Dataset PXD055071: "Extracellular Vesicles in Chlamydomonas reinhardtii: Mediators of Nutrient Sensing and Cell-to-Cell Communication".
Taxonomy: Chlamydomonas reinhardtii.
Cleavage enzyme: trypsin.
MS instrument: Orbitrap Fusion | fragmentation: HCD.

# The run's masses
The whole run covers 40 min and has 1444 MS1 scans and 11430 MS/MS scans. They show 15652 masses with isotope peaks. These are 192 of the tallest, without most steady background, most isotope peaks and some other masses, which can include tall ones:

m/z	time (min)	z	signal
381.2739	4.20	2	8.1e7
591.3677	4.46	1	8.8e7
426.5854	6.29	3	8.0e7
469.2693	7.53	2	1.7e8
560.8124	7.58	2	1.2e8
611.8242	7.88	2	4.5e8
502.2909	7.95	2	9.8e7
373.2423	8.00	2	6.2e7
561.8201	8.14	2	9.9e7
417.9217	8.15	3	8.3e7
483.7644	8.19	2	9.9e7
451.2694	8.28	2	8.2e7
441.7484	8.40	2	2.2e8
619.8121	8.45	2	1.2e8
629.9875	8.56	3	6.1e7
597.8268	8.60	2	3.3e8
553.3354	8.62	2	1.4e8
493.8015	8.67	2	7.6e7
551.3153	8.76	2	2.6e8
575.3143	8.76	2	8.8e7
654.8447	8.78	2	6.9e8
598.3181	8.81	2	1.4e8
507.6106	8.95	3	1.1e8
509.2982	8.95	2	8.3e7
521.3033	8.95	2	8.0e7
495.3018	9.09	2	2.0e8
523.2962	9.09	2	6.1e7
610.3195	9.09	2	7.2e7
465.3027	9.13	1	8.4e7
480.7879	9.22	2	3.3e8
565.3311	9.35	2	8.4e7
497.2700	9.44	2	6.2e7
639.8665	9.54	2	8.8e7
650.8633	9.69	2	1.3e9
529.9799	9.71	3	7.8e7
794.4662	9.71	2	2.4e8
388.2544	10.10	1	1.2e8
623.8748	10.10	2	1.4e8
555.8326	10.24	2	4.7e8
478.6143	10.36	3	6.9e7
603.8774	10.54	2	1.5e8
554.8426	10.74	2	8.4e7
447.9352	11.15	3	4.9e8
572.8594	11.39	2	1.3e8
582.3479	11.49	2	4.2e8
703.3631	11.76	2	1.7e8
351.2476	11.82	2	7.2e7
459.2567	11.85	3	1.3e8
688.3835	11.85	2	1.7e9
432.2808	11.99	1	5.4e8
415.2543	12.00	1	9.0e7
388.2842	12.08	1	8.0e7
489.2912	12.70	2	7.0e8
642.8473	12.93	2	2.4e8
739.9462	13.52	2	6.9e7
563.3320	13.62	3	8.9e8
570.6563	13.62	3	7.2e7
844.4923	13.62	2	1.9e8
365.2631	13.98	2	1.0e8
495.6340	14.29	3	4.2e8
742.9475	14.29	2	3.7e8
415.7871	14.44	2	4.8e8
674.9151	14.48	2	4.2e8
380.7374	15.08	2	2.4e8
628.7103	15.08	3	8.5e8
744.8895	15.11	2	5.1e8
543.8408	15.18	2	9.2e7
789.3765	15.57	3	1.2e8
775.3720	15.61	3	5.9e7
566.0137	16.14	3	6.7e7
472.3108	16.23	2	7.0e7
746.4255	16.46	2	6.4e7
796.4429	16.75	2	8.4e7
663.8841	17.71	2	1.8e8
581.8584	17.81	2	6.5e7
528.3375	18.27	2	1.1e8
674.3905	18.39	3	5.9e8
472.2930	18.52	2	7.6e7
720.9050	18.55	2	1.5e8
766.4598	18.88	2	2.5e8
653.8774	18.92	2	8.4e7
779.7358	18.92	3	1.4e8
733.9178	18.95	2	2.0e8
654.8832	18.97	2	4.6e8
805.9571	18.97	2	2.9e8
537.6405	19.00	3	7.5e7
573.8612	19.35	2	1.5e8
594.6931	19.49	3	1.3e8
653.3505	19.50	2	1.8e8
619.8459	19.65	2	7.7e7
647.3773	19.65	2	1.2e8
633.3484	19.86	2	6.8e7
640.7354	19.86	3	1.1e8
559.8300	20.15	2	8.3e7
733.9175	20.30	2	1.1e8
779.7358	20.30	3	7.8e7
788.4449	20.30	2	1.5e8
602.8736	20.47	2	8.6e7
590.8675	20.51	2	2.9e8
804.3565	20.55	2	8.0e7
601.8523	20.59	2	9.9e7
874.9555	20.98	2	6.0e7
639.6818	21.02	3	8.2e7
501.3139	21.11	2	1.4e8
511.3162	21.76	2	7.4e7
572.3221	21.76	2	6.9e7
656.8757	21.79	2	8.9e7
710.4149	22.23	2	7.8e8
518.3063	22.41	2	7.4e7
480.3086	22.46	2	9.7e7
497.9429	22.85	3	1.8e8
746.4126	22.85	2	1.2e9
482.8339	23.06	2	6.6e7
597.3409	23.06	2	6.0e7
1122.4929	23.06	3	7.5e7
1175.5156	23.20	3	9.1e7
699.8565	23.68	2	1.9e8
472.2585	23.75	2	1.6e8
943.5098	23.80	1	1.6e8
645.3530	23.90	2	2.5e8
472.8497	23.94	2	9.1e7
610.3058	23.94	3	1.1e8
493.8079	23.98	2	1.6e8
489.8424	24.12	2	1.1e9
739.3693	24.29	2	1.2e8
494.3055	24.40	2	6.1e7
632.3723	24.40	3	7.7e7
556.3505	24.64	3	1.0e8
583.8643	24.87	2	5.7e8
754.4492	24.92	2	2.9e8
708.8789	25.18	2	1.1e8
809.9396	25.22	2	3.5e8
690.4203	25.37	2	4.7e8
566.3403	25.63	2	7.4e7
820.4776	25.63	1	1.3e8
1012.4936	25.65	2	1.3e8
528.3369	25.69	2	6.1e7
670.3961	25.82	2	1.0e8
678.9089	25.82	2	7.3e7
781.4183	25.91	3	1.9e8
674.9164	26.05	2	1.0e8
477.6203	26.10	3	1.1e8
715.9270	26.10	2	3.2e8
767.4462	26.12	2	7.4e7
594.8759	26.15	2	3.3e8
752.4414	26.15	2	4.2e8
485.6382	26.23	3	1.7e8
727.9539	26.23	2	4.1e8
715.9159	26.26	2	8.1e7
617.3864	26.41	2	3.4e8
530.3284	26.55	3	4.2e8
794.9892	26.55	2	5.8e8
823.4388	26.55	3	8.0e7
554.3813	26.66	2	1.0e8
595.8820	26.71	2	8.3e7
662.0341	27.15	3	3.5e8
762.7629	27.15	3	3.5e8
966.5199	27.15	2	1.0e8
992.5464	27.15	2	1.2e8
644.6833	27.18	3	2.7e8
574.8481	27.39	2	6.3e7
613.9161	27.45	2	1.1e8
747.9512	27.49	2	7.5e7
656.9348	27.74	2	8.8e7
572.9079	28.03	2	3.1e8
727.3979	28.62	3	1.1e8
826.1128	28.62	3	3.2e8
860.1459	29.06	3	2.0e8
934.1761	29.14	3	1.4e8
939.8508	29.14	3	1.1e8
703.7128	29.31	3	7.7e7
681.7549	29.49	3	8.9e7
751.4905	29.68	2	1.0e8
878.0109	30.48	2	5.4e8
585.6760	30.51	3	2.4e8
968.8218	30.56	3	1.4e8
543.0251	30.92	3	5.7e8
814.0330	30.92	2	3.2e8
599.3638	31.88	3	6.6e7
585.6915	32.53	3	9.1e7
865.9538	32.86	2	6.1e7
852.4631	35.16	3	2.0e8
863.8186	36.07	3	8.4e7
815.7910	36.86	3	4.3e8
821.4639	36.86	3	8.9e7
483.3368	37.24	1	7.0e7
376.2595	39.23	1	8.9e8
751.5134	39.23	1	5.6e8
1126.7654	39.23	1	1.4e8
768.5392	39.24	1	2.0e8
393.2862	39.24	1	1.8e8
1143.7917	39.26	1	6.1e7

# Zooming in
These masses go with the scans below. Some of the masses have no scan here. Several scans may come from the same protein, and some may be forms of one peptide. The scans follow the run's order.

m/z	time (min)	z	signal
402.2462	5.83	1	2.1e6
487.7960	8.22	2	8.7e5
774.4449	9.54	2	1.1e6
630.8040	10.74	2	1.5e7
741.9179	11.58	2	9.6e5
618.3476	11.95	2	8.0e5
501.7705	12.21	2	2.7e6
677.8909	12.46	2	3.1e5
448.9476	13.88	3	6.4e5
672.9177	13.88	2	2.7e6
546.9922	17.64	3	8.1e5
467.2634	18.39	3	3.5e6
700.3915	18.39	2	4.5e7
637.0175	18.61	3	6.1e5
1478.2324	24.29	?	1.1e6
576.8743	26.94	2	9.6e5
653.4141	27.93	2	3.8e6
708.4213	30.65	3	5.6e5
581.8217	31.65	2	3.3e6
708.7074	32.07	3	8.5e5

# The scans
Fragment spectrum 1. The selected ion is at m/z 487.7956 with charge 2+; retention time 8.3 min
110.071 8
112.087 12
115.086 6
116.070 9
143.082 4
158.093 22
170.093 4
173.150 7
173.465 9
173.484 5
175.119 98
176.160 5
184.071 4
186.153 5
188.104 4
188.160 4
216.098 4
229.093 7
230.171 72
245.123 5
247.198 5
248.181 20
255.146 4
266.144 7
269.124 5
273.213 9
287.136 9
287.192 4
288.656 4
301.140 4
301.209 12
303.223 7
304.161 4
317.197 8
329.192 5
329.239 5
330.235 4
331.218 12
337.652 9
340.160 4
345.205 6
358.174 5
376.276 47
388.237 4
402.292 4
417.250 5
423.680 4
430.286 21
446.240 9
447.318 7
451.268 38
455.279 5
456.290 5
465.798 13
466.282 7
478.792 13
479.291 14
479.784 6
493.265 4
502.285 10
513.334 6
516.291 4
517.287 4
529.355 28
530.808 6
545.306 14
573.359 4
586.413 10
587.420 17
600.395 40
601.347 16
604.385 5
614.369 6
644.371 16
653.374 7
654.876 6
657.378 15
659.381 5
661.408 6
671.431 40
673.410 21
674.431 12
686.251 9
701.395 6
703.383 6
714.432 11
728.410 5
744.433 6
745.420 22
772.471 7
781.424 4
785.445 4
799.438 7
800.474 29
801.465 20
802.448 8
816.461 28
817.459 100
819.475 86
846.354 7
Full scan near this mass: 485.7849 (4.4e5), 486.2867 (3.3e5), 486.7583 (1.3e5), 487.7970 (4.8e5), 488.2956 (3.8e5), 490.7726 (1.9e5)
Plausible peptides:
1. [TMT6plex]-TVVAAER, moderate
Source protein: SEC7 domain-containing protein (CHLRE_07g334100v5, A0A2K3DK25), if the peptide is right
Fragment matches: y1 = 175.119; cleaved tag = 230.171; b4 = 600.395; b5 = 671.431; b6 = 800.474; b3 = 529.355; y1-NH3 = 158.093; b2 = 430.286; y6 = 644.371; precursor-H2O²⁺ 13C = 479.291; y5 = 545.306; precursor-H2O²⁺ = 478.792; b1 = 331.218; imm. R-NH3 = 112.087; y4 = 446.240; y2-NH3 = 287.136; a1 = 303.223; y3-NH3 = 358.174; y2 = 304.161; a2 = 402.292

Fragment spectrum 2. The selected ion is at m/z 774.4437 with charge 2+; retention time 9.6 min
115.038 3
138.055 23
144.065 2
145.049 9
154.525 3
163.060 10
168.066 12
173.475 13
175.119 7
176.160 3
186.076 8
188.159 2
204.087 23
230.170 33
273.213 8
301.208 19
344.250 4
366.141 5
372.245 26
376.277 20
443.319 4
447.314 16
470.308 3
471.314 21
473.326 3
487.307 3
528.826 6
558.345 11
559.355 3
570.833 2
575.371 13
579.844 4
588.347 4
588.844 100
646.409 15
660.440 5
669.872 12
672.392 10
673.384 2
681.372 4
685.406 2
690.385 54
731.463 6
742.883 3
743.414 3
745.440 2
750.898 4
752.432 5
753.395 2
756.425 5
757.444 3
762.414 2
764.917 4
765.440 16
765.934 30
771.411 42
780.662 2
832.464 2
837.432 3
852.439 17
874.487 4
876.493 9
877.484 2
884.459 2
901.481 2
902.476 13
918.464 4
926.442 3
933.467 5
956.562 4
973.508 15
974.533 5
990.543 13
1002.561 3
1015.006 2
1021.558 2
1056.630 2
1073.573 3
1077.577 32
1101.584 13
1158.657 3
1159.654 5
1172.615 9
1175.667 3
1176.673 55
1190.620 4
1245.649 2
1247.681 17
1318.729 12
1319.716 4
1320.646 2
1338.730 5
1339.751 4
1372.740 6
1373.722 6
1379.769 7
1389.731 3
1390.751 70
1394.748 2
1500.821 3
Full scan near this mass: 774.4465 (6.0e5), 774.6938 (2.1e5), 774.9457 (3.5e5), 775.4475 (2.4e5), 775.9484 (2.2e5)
Plausible peptides:
1. [TMT6plex]-AAVSNTEAQAK[TMT6plex], very high
Source protein: Hydroxyproline O-arabinosyltransferase-like domain-containing protein (CHLRE_09g389763v5, A8J175)
Fragment matches: cleaved tag = 230.170; y8 = 1077.577; precursor-NH3²⁺ = 765.934; b2 = 372.245; b3 = 471.314; y1 = 376.277; b1 = 301.208; y10 = 1247.681; precursor-H2O²⁺ = 765.440; y2 = 447.314; b8 = 973.508; y4 = 646.409; y7 = 990.543; b7 = 902.476; b9 = 1101.584; y3 = 575.371; b4 = 558.345; b5 = 672.392; b10 = 1172.615; y6 = 876.493; a1 = 273.213; a2 = 344.250; a3 = 443.319; a7 = 874.487; y5-H2O = 757.444; a9 = 1073.573

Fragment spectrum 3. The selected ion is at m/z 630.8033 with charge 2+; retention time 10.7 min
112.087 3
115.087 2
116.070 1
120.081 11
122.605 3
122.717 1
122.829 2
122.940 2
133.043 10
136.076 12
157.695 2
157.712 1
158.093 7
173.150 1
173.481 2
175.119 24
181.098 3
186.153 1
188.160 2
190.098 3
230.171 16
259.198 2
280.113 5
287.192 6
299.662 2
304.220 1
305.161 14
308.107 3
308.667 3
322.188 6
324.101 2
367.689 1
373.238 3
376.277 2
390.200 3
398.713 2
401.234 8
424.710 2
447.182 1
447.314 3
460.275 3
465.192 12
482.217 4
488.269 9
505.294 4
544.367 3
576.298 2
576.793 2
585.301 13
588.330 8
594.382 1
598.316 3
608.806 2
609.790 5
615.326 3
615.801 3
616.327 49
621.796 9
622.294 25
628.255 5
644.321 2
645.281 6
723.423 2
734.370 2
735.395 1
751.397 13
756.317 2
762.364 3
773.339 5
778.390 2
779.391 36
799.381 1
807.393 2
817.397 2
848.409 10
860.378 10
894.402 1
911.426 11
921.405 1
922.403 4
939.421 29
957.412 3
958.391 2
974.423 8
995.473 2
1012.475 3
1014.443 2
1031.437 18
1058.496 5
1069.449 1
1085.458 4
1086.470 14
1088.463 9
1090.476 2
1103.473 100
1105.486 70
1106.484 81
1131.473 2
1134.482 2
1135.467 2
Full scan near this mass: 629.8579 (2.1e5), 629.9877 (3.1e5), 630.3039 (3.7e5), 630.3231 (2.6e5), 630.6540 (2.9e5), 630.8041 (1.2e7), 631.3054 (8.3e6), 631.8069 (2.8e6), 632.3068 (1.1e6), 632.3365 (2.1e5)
Plausible peptides:
1. [TMT6plex]-GNSQYC[Carbamidomethyl]FR, very high
Source protein: Pherophorin domain-containing protein (CHLRE_06g299150v5, A0A2K3DQU3)
Fragment matches: b4 = 616.327; b5 = 779.391; b6 = 939.421; precursor-NH3²⁺ = 622.294; y1 = 175.119; cleaved tag = 230.171; y2-NH3 = 305.161; a5 = 751.397; imm. Y = 136.076; y3-NH3 = 465.192; a6 = 911.426; imm. F = 120.081; y6 = 860.378; imm. C(cam) = 133.043; precursor-H2O²⁺ = 621.796; b3 = 488.269; y7 = 974.423; b2 = 401.234; a4 = 588.330; y1-NH3 = 158.093; y4 = 645.281; y2 = 322.188; b1 = 287.192; y5 = 773.339; C[Carbamidomethyl]F-CO internal = 280.113; y4-NH3 = 628.255; y3 = 482.217; b6-NH3 = 922.403; a3 = 460.275; b5-NH3 = 762.364; imm. R-NH3 = 112.087; a2 = 373.238; b4-H2O = 598.316; C[Carbamidomethyl]F internal = 308.107; YC[Carbamidomethyl] internal = 324.101; y5-NH3 = 756.317; a1 = 259.198; b7-NH3 = 1069.449; b6-H2O = 921.405

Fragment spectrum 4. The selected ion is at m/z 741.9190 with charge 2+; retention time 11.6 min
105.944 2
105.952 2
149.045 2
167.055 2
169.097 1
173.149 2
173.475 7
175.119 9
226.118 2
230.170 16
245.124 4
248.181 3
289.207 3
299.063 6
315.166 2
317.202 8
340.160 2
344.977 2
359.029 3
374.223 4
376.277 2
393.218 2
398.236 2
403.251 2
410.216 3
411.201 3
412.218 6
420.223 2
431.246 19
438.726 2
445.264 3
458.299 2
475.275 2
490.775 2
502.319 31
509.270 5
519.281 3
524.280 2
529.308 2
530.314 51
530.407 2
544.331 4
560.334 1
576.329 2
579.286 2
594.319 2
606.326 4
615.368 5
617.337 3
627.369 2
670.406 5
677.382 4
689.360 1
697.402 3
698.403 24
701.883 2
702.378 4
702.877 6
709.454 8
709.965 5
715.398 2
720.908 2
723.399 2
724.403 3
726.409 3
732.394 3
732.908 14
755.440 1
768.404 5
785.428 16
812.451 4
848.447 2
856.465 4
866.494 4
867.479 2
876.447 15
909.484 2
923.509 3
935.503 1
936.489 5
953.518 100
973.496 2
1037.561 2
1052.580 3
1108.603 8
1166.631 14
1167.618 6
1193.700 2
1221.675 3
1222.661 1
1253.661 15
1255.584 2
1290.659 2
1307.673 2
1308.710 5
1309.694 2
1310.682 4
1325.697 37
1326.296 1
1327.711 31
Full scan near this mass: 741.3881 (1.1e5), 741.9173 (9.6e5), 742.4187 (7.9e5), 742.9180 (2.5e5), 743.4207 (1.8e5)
Plausible peptides:
1. [TMT6plex]-SGGVPAPAGGGAISR, very high
Source protein: Peptidase M11 gametolysin domain-containing protein (CHLRE_05g232600v5, A0A2K3DRV8)
Fragment matches: y11 = 953.518; b4 = 530.314; a4 = 502.319; b6 = 698.403; b3 = 431.246; cleaved tag = 230.170; y9 = 785.428; precursor-H2O²⁺ = 732.908; y14 = 1166.631; y1 = 175.119; b12 = 1108.603; b1 = 317.202; b14 = 1308.710; y11-NH3 = 936.489; a6 = 670.406; y9-NH3 = 768.404; y10 = 856.465; b2 = 374.223; y2-NH3 = 245.124; b8 = 866.494; y12 = 1052.580; y7 = 617.337; a1 = 289.207; b13 = 1221.675; b9 = 923.509; PAGGGA internal = 411.201; b5 = 627.369; PAG internal = 226.118; b11 = 1037.561; y9²⁺ = 393.218; PAGGG internal = 340.160; a3 = 403.251; y10-NH3²⁺ = 420.223; PA internal = 169.097; y11-H2O = 935.503

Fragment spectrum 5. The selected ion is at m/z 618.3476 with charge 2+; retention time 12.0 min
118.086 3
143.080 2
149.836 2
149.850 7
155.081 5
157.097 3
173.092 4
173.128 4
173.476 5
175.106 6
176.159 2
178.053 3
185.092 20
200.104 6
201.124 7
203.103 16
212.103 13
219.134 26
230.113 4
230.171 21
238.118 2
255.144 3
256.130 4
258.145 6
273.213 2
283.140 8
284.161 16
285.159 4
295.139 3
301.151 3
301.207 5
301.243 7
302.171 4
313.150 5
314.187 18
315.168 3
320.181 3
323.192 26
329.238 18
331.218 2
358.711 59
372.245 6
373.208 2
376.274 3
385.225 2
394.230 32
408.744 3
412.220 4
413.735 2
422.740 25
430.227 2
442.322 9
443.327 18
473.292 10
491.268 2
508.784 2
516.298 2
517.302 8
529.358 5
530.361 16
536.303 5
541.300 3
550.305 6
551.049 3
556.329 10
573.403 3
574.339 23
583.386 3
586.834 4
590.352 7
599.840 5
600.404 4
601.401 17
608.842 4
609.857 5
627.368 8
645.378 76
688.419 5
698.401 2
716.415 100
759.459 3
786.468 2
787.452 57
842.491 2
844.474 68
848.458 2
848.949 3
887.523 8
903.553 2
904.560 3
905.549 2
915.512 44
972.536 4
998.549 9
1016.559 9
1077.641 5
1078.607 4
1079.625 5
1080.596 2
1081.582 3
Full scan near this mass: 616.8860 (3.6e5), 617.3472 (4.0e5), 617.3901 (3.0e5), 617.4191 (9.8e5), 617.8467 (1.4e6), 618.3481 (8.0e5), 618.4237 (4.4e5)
Plausible peptides:
1. [TMT6plex]-AATTAAAGATTV picked at isotope +1, very high
Source protein: Hydroxyproline O-arabinosyltransferase-like domain-containing protein (CHLRE_09g389763v5, A8J175)
Fragment matches: b6 = 716.415; b5 = 645.378; b8 = 844.474; b7 = 787.452; b9 = 915.512; y2 = 219.134; b4 = 574.339; cleaved tag = 230.171; TT-H2O internal = 185.092; TT internal = 203.103; GAT-H2O internal = 212.103; b3 = 473.292; b4-H2O = 556.329; b10-H2O = 998.549; b10 = 1016.559; b5-H2O = 627.368; y2-H2O = 201.124; TT-CO internal = 175.106; AAG internal = 200.104; b2 = 372.245; a6 = 688.419; b1 = 301.207; AT-H2O internal = 155.081; GAT internal = 230.113; precursor-H2O²⁺ = 608.842; AT internal = 173.092; y3-H2O = 302.171; y3 = 320.181; a7 = 759.459; y1 = 118.086; TAAA internal = 315.168; AGAT internal = 301.151; b6-H2O = 698.401; y5-H2O = 430.227; y4-H2O = 373.208; a1 = 273.213; AA internal = 143.080

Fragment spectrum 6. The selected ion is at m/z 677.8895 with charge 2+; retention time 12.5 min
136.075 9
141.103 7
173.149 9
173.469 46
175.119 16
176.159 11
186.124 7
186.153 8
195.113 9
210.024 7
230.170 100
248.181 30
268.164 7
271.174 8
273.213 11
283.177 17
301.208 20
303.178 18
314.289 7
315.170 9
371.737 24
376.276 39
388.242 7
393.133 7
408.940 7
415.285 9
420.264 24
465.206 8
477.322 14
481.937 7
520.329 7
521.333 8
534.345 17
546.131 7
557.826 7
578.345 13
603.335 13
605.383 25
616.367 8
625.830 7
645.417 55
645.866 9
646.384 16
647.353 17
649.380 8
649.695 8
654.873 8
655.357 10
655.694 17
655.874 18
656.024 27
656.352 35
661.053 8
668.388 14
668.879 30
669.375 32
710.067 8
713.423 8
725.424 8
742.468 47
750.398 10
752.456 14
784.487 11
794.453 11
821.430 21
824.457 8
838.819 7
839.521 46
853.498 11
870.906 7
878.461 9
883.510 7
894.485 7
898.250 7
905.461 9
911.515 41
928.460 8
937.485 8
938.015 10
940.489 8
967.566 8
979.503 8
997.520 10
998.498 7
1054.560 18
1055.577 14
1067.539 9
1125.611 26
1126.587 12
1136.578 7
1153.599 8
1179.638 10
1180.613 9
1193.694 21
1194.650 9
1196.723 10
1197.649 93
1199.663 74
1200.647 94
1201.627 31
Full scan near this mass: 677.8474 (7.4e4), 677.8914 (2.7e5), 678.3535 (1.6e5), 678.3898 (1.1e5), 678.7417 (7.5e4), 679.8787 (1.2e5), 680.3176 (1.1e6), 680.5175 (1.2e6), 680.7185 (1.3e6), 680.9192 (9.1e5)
Plausible peptides:
1. [TMT6plex]-ASNTFAGTK[TMT6plex], very high
Source protein: Prefoldin subunit 5 (CHLRE_12g523150v5, A0A2K3D482)
Fragment matches: cleaved tag = 230.170; y1 = 376.276; precursor-NH3²⁺ = 669.375; precursor-H2O²⁺ = 668.879; y4 = 605.383; b6 = 821.430; b1 = 301.208; y8 = 1054.560; y3 = 534.345; y5 = 752.456; y2 = 477.322; b4 = 603.335; a1 = 273.213; y6 = 853.498; b5 = 750.398; b7 = 878.461; b8 = 979.503; b2 = 388.242

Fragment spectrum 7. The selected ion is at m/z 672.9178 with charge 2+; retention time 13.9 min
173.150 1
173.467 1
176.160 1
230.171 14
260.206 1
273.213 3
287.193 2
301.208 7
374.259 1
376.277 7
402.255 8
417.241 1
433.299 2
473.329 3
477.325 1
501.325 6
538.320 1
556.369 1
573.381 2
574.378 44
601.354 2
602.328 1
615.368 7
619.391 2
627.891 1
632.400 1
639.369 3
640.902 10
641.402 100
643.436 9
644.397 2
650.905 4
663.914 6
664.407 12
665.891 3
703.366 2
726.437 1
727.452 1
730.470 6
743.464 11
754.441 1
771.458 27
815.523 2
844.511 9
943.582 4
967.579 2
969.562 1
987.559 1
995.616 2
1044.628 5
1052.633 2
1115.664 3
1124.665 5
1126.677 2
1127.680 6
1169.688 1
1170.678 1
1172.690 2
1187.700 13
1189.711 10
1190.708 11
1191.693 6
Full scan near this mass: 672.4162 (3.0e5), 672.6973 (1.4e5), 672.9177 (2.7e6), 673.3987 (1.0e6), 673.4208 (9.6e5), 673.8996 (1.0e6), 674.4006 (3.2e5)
Plausible peptides:
1. [TMT6plex]-ATVNGVPTK[TMT6plex], very high
Source protein: Pherophorin domain-containing protein (CHLRE_06g299150v5, A0A2K3DQU3)
Fragment matches: y3 = 574.378; b6 = 771.458; cleaved tag = 230.171; precursor-NH3²⁺ = 664.407; a6 = 743.464; y6 = 844.511; b2 = 402.255; b4 = 615.368; b1 = 301.208; y1 = 376.277; precursor-H2O²⁺ = 663.914; b3 = 501.325; y5 = 730.470; y8 = 1044.628; y7 = 943.582; a1 = 273.213; a3 = 473.329; b8 = 969.562; a2 = 374.259; y2 = 477.325; y3-H2O = 556.369

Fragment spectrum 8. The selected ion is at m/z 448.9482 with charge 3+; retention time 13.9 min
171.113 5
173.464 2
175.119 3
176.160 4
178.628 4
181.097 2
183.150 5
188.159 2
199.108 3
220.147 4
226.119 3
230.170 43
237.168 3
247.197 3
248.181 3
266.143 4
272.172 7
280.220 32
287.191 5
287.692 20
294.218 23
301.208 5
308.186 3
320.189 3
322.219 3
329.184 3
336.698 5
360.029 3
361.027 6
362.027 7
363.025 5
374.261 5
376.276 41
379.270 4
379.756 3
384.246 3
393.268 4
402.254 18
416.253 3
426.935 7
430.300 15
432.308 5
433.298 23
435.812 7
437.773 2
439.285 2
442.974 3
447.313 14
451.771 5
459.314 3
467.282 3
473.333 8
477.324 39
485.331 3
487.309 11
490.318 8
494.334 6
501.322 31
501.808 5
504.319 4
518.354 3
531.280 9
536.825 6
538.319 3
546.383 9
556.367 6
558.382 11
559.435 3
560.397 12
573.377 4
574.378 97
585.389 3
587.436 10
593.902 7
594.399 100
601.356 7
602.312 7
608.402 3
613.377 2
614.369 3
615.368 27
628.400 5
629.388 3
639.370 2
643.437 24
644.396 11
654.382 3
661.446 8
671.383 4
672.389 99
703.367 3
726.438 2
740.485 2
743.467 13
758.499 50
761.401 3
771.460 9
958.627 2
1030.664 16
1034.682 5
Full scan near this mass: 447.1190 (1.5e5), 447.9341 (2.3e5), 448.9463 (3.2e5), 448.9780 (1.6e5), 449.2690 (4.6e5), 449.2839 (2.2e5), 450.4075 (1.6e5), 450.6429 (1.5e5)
Same neutral mass as scan 7, at another charge and at about the same time. Recurring here: that scan's b1, b2, b3, b4, b6, y1, y2 and y3.
Plausible peptides:
1. [TMT6plex]-ATVNGVPTK[TMT6plex], very high
Source protein: Pherophorin domain-containing protein (CHLRE_06g299150v5, A0A2K3DQU3)
Fragment matches: b5 = 672.389; y3 = 574.378; cleaved tag = 230.170; y1 = 376.276; y2 = 477.324; b3 = 501.322; b4 = 615.368; y3²⁺ = 287.692; b2 = 402.254; a6 = 743.467; a5 = 644.396; b6 = 771.460; a3 = 473.333; y3-H2O = 556.367; a2 = 374.261; b1 = 301.208; b2-H2O = 384.246; b5-H2O = 654.382; y2-H2O = 459.314

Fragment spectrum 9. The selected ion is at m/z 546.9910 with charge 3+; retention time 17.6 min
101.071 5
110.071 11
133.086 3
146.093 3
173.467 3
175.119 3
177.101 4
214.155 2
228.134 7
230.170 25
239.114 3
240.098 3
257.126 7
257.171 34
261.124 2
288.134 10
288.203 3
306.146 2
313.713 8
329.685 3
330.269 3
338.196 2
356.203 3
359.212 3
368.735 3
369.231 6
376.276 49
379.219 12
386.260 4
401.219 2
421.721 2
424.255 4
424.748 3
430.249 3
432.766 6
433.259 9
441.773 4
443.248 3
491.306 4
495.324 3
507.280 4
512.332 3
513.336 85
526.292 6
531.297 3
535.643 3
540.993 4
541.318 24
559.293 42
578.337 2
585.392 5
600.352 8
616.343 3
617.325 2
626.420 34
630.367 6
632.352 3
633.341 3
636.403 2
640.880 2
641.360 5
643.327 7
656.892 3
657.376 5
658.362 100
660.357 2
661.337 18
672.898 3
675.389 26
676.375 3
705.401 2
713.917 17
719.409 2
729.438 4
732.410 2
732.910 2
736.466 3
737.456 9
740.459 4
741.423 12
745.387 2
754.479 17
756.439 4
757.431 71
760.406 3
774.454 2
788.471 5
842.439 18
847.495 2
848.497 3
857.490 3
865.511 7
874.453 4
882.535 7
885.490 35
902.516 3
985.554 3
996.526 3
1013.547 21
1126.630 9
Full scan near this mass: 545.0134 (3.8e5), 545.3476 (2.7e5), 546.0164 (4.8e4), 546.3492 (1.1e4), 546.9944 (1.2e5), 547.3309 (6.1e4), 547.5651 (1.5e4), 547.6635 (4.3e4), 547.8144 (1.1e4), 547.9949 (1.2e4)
Plausible peptides:
1. [TMT6plex]-EAEVVQQLHK[TMT6plex], very high
Source protein: Chromatin-remodelling complex ATPase ISWI2 (CHLRE_12g508150v5, Q4JLR9)
Fragment matches: b4 = 658.362; y2 = 513.336; b5 = 757.431; y1 = 376.276; b3 = 559.293; b6 = 885.490; y2²⁺ = 257.171; y3 = 626.420; cleaved tag = 230.170; precursor-NH3³⁺ = 541.318; b7 = 1013.547; y4 = 754.479; imm. H = 110.071; b8 = 1126.630; y4-NH3 = 737.456; y5-NH3²⁺ = 433.259; y3²⁺ = 313.713; y5 = 882.535; y5-NH3 = 865.511; QQ internal = 257.126; VQ internal = 228.134; y4-NH3²⁺ = 369.231; a4 = 630.367; imm. Q = 101.071; a5 = 729.438; y6²⁺ = 491.306; precursor-H2O³⁺ = 540.993; y5²⁺ = 441.773; b2 = 430.249; b1 = 359.212; b9²⁺ = 632.352; a6 = 857.490; y4-H2O = 736.466; a3 = 531.297; y2-H2O = 495.324; a7 = 985.554; b7-NH3 = 996.526; y9²⁺ = 640.880

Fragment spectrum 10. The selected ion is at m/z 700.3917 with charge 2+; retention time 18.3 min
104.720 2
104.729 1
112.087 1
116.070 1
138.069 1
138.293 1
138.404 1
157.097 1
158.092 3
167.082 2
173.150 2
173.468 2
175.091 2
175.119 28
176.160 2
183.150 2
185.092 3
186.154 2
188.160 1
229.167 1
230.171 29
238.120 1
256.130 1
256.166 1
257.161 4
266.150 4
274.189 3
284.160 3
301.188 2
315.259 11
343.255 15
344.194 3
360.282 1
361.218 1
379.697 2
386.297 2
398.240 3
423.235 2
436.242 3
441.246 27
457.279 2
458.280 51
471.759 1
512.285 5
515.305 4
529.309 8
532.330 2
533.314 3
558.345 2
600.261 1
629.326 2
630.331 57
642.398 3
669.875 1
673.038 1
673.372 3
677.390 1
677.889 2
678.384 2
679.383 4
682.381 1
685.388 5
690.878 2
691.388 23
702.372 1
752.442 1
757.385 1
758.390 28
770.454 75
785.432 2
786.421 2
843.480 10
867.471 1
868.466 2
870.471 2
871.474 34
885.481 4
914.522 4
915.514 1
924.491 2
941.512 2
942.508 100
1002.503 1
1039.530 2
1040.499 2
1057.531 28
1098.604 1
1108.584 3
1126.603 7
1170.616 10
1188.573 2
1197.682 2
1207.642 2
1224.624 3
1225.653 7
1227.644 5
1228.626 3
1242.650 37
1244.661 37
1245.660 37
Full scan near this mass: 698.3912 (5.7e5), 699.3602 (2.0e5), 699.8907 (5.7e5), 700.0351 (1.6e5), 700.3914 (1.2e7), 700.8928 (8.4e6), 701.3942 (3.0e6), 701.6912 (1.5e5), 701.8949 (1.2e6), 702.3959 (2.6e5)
Plausible peptides:
1. [TMT6plex]-LDGDAGLAPSVR, very high
Source protein: Peptidase M11 gametolysin domain-containing protein (CHLRE_05g232600v5, A0A2K3DRV8)
Fragment matches: b8 = 942.508; y8 = 770.454; b4 = 630.331; b2 = 458.280; b7 = 871.474; cleaved tag = 230.171; y11 = 1057.531; y1 = 175.119; b6 = 758.390; y4-NH3 = 441.246; precursor-H2O²⁺ = 691.388; b1 = 343.255; a1 = 315.259; a7 = 843.480; y5 = 529.309; b10 = 1126.603; b11 = 1225.653; y5-NH3 = 512.285; y2-NH3 = 257.161; y9 = 885.481; b3 = 515.305; a8 = 914.522; PSV-H2O internal = 266.150; y2 = 274.189; PS internal = 185.092; b10-H2O = 1108.584; y1-NH3 = 158.092; y6 = 642.398; PSV internal = 284.160; y3-NH3 = 344.194; b8-H2O = 924.491; y11-NH3 = 1040.499; y9-NH3 = 868.466; PS-H2O internal = 167.082; b11-H2O = 1207.642; y11-H2O = 1039.530; y10²⁺ = 471.759; y7-NH3 = 682.381; APS-H2O internal = 238.120; y8-H2O = 752.442; y9-H2O = 867.471; imm. R-NH3 = 112.087; a10 = 1098.604; APS internal = 256.130; PS-CO internal = 157.097; y3 = 361.218

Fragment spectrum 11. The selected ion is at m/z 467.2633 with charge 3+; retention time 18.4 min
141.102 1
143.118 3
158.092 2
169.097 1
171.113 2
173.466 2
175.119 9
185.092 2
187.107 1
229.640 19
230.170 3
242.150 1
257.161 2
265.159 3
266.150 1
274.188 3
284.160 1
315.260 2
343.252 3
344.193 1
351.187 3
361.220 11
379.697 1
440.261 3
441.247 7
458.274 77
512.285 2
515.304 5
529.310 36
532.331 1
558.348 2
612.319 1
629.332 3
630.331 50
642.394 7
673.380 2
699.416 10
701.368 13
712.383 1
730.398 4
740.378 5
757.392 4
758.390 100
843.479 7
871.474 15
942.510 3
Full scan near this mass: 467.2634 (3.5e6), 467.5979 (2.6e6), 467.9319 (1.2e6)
Same neutral mass as scan 10, at another charge and at about the same time. The peaks in common include that scan's b6, b7, b8, y1, y2, y3, y5 and y6.
Plausible peptides:
1. [TMT6plex]-LDGDAGLAPSVR, very high
Source protein: Peptidase M11 gametolysin domain-containing protein (CHLRE_05g232600v5, A0A2K3DRV8)
Fragment matches: b6 = 758.390; b4 = 630.331; y5 = 529.310; y4²⁺ = 229.640; b7 = 871.474; b5 = 701.368; y3 = 361.220; y7 = 699.416; y1 = 175.119; y4-NH3 = 441.247; a7 = 843.479; y6 = 642.394; b6-H2O = 740.378; b3 = 515.304; a6 = 730.398; GL-CO internal = 143.118; cleaved tag = 230.170; y4-H2O = 440.261; b1 = 343.252; y5²⁺ = 265.159; y2 = 274.188; b8 = 942.510; y5-NH3 = 512.285; GL internal = 171.113; a1 = 315.260; PS internal = 185.092; y2-NH3 = 257.161; y1-NH3 = 158.092; AP-CO internal = 141.102; SV internal = 187.107; b4-H2O = 612.319; AGL internal = 242.150; y3-NH3 = 344.193; PSV internal = 284.160; PSV-H2O internal = 266.150; AP internal = 169.097

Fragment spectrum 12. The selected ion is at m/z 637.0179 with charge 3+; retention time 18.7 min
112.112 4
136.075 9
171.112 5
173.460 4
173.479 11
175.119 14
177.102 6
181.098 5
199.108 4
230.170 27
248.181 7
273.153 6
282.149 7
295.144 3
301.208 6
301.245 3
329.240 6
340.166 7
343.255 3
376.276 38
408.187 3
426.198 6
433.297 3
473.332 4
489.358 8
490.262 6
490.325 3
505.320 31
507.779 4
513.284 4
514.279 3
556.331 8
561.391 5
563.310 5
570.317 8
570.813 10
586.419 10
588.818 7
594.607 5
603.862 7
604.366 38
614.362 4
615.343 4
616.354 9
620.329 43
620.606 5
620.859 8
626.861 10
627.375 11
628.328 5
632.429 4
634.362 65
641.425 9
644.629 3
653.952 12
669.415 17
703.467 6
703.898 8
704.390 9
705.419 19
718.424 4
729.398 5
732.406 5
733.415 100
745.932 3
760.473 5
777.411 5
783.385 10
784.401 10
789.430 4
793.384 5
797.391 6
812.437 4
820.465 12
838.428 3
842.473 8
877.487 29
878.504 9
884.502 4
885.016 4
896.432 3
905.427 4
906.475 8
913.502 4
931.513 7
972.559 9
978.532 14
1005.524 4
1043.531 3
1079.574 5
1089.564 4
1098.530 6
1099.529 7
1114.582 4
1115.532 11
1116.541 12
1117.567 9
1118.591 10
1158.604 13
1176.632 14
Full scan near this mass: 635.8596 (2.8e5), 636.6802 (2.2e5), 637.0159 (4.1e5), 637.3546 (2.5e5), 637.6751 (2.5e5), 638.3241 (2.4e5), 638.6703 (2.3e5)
Plausible peptides:
1. [TMT6plex]-VSM[Oxidation]GLPTTGSVEEK[TMT6plex], very high
Source protein: CR057 protein (CHLRE_03g172300v5, Q84X74)
Fragment matches: b5 = 733.415; y3 = 634.362; b4 = 620.329; y1 = 376.276; y2 = 505.320; y6 = 877.487; cleaved tag = 230.170; a5 = 705.419; b5-CH4SO = 669.415; y7 = 978.532; b10-H2O = 1158.604; y5 = 820.465; y3-H2O = 616.354; b4-CH4SO = 556.331; y9²⁺ = 588.818; b7 = 931.513; b1 = 329.240; GL internal = 171.112; PT-H2O internal = 181.098; y8 = 1079.574; b3 = 563.310; PT internal = 199.108; b7-H2O = 913.502; a1 = 301.245

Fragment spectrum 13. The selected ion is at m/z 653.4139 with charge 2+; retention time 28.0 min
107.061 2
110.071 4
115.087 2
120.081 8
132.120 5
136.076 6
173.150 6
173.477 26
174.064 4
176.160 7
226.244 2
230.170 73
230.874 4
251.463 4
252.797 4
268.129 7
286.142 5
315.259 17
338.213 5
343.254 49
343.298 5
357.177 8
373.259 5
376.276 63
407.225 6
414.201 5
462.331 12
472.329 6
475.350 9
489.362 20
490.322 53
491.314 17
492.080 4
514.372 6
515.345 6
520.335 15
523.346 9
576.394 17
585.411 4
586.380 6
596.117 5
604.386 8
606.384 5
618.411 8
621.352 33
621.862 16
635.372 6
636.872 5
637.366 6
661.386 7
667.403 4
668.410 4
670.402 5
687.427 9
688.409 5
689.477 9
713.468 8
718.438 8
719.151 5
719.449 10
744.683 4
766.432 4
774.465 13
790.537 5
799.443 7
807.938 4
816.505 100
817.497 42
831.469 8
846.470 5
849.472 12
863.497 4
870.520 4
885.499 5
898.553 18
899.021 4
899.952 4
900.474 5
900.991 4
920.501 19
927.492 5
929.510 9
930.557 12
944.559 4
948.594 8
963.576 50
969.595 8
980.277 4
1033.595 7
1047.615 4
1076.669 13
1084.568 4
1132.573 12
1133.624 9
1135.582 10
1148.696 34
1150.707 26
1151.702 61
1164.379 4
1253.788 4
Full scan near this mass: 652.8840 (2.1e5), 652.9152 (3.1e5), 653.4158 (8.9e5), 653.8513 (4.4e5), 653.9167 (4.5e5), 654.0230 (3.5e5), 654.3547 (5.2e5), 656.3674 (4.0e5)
Plausible peptides:
1. [TMT6plex]-LFPTEIK[TMT6plex], high
Source protein: Phytoene dehydrogenase (PDS, Q6J213)
Fragment matches: y5 = 816.505; cleaved tag = 230.170; y1 = 376.276; b2 = 490.322; y6 = 963.576; b1 = 343.254; y2 = 489.362; a1 = 315.259; a2 = 462.331; b6 = 930.557; y4 = 719.449; imm. F = 120.081; y3 = 618.411; y2-NH3 = 472.329

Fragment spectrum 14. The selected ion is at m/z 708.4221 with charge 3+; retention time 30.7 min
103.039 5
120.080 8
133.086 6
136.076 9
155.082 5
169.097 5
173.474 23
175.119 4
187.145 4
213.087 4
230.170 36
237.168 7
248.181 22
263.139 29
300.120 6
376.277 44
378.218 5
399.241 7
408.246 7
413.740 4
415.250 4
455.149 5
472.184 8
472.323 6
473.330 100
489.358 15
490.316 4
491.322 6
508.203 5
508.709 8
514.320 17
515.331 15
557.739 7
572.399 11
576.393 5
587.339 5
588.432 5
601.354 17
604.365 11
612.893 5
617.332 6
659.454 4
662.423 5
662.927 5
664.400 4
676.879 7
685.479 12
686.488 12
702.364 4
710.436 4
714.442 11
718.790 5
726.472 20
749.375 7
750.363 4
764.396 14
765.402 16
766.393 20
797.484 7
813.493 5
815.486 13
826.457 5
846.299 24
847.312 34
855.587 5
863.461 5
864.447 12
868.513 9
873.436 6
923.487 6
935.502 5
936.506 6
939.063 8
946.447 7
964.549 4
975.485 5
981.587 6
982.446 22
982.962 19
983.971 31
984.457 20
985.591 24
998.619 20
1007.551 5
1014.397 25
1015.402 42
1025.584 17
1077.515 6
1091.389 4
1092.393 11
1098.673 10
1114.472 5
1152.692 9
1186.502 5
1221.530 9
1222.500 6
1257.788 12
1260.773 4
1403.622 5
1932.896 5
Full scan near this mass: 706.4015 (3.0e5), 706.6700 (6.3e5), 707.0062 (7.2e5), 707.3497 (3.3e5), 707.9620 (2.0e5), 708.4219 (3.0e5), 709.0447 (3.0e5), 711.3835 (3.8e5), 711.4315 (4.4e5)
Plausible peptides:
1. [TMT6plex]-AGSGVITLGLPDSPGVPK[TMT6plex], very high
Source protein: Glutamate-1-semialdehyde 2,1-aminomutase, chloroplastic (GSA, Q39566)
Fragment matches: y2 = 473.330; y1 = 376.277; cleaved tag = 230.170; b9 = 985.591; y5 = 726.472; b5 = 601.354; y8 = 1025.584; b7 = 815.486; y3 = 572.399; b6 = 714.442; b10 = 1098.673; y2²⁺ = 237.168; PDS internal = 300.120

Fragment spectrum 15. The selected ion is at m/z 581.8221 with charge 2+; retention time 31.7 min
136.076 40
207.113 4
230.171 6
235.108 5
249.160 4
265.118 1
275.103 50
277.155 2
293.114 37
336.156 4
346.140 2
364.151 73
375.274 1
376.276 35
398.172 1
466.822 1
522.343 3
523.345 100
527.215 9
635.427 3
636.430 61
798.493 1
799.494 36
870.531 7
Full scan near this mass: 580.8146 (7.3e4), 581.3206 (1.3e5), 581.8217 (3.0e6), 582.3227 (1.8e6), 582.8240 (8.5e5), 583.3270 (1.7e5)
Plausible peptides:
1. [Acetyl]-SYAYLFK[TMT6plex], very high
Source protein: GTP-binding protein YPTC4 (YPTC4, Q39570)
Fragment matches: y2 = 523.345; b3 = 364.151; y3 = 636.430; b2-H2O = 275.103; imm. Y = 136.076; b2 = 293.114; y4 = 799.494; y1 = 376.276; b4 = 527.215; y5 = 870.531; cleaved tag = 230.171; YA internal = 235.108; YL-CO internal = 249.160; YA-CO internal = 207.113; a3 = 336.156; b3-H2O = 346.140; YL internal = 277.155; YAY internal = 398.172; a2 = 265.118

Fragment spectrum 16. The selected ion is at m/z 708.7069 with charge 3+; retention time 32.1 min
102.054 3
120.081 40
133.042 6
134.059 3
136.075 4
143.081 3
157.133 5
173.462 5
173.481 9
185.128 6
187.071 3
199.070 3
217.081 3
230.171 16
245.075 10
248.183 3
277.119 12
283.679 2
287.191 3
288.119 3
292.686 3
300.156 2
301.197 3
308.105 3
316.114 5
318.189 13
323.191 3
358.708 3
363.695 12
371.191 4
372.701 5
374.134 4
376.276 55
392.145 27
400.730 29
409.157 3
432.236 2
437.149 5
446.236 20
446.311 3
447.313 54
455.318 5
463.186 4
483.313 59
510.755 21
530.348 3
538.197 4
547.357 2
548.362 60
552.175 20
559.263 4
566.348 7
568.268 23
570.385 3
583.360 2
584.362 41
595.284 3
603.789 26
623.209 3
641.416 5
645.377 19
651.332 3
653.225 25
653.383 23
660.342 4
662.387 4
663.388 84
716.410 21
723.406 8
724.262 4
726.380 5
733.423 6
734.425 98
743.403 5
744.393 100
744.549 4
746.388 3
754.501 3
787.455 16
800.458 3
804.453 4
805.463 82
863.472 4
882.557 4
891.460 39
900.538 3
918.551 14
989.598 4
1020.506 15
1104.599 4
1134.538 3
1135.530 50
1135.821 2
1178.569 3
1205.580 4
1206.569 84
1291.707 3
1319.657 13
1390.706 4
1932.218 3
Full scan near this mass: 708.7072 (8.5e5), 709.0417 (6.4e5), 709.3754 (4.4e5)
Plausible peptides:
1. [TMT6plex]-GPVTC[Carbamidomethyl]FEDALAADTAK[TMT6plex], very high
Source protein: Glutamate-1-semialdehyde 2,1-aminomutase, chloroplastic (GSA, Q39566)
Fragment matches: b5 = 744.393; y5 = 734.425; b9 = 1206.569; y4 = 663.388; y6 = 805.463; y3 = 548.362; b3 = 483.313; y1 = 376.276; y2 = 447.313; b8 = 1135.530; b4 = 584.362; imm. F = 120.081; b6 = 891.460; FED internal = 392.145; y5-H2O = 716.410; C[Carbamidomethyl]FED internal = 552.175; y4-H2O = 645.377; y6-H2O = 787.455; cleaved tag = 230.171; b7 = 1020.506; y7 = 918.551; b10 = 1319.657; FE internal = 277.119; ED internal = 245.075; b4-H2O = 566.348; AL internal = 185.128; imm. C(cam) = 133.042; C[Carbamidomethyl]FE internal = 437.149; b5-H2O = 726.380; EDA internal = 316.114; a3 = 455.318; AL-CO internal = 157.133; FED-H2O internal = 374.134; DALA internal = 371.191; FEDA internal = 463.186; a6 = 863.472; TC[Carbamidomethyl]FE internal = 538.197; y3-H2O = 530.348; y7-H2O = 900.538; DT internal = 217.081; a9 = 1178.569; AA internal = 143.081; C[Carbamidomethyl]F internal = 308.105; y4-H2O²⁺ = 323.191; imm. E = 102.054; TC[Carbamidomethyl]F internal = 409.157; b1 = 287.191; y5-H2O²⁺ = 358.708; DT-H2O internal = 199.070; DA internal = 187.071; ADT internal = 288.119; DAL internal = 300.156

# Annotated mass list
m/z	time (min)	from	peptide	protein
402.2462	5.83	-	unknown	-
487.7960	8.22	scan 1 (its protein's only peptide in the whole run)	[TMT6plex]-TVVAAER (uncertain)	SEC7 domain-containing protein (A0A2K3DK25), if the peptide is right (rests on one peptide)
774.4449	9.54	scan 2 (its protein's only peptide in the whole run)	[TMT6plex]-AAVSNTEAQAK[TMT6plex]	Hydroxyproline O-arabinosyltransferase-like domain-containing protein (A8J175) (rests on one peptide)
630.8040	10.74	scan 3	[TMT6plex]-GNSQYC[Carbamidomethyl]FR	Pherophorin domain-containing protein (A0A2K3DQU3)
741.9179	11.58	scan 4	[TMT6plex]-SGGVPAPAGGGAISR	Peptidase M11 gametolysin domain-containing protein (A0A2K3DRV8)
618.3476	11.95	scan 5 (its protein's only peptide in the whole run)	[TMT6plex]-AATTAAAGATTV picked at isotope +1	Hydroxyproline O-arabinosyltransferase-like domain-containing protein (A8J175) (rests on one peptide)
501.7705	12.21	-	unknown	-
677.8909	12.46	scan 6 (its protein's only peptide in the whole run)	[TMT6plex]-ASNTFAGTK[TMT6plex]	Prefoldin subunit 5 (A0A2K3D482) (rests on one peptide)
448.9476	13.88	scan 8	[TMT6plex]-ATVNGVPTK[TMT6plex]	Pherophorin domain-containing protein (A0A2K3DQU3)
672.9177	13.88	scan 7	[TMT6plex]-ATVNGVPTK[TMT6plex]	Pherophorin domain-containing protein (A0A2K3DQU3)
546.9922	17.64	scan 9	[TMT6plex]-EAEVVQQLHK[TMT6plex]	Chromatin-remodelling complex ATPase ISWI2 (Q4JLR9)
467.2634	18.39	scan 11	[TMT6plex]-LDGDAGLAPSVR	Peptidase M11 gametolysin domain-containing protein (A0A2K3DRV8)
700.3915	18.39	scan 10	[TMT6plex]-LDGDAGLAPSVR	Peptidase M11 gametolysin domain-containing protein (A0A2K3DRV8)
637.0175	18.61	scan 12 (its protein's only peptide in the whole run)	[TMT6plex]-VSM[Oxidation]GLPTTGSVEEK[TMT6plex]	CR057 protein (Q84X74) (rests on one peptide)
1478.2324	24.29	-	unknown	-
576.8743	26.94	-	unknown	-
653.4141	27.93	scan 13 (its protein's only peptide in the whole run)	[TMT6plex]-LFPTEIK[TMT6plex]	PDS (rests on one peptide)
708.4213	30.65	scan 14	[TMT6plex]-AGSGVITLGLPDSPGVPK[TMT6plex]	GSA
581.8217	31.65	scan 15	[Acetyl]-SYAYLFK[TMT6plex]	YPTC4
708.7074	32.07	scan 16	[TMT6plex]-GPVTC[Carbamidomethyl]FEDALAADTAK[TMT6plex]	GSA

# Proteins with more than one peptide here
- Scans 2 and 5: 2 peptides of Hydroxyproline O-arabinosyltransferase-like domain-containing protein (CHLRE_09g389763v5, A8J175). These scans cover residues 152-162 and 572-583 of its 583 residues.
- Scans 3, 7 and 8: 2 peptides of Pherophorin domain-containing protein (CHLRE_06g299150v5, A0A2K3DQU3). These scans cover residues 60-67 and 106-114 of its 572 residues.
- Scans 4, 10 and 11: 2 peptides of Peptidase M11 gametolysin domain-containing protein (CHLRE_05g232600v5, A0A2K3DRV8). These scans cover residues 188-202 and 431-442 of its 554 residues.
- Scans 14 and 16: 2 peptides of Glutamate-1-semialdehyde 2,1-aminomutase, chloroplastic (GSA, Q39566). These scans cover residues 191-208 and 400-415 of its 463 residues.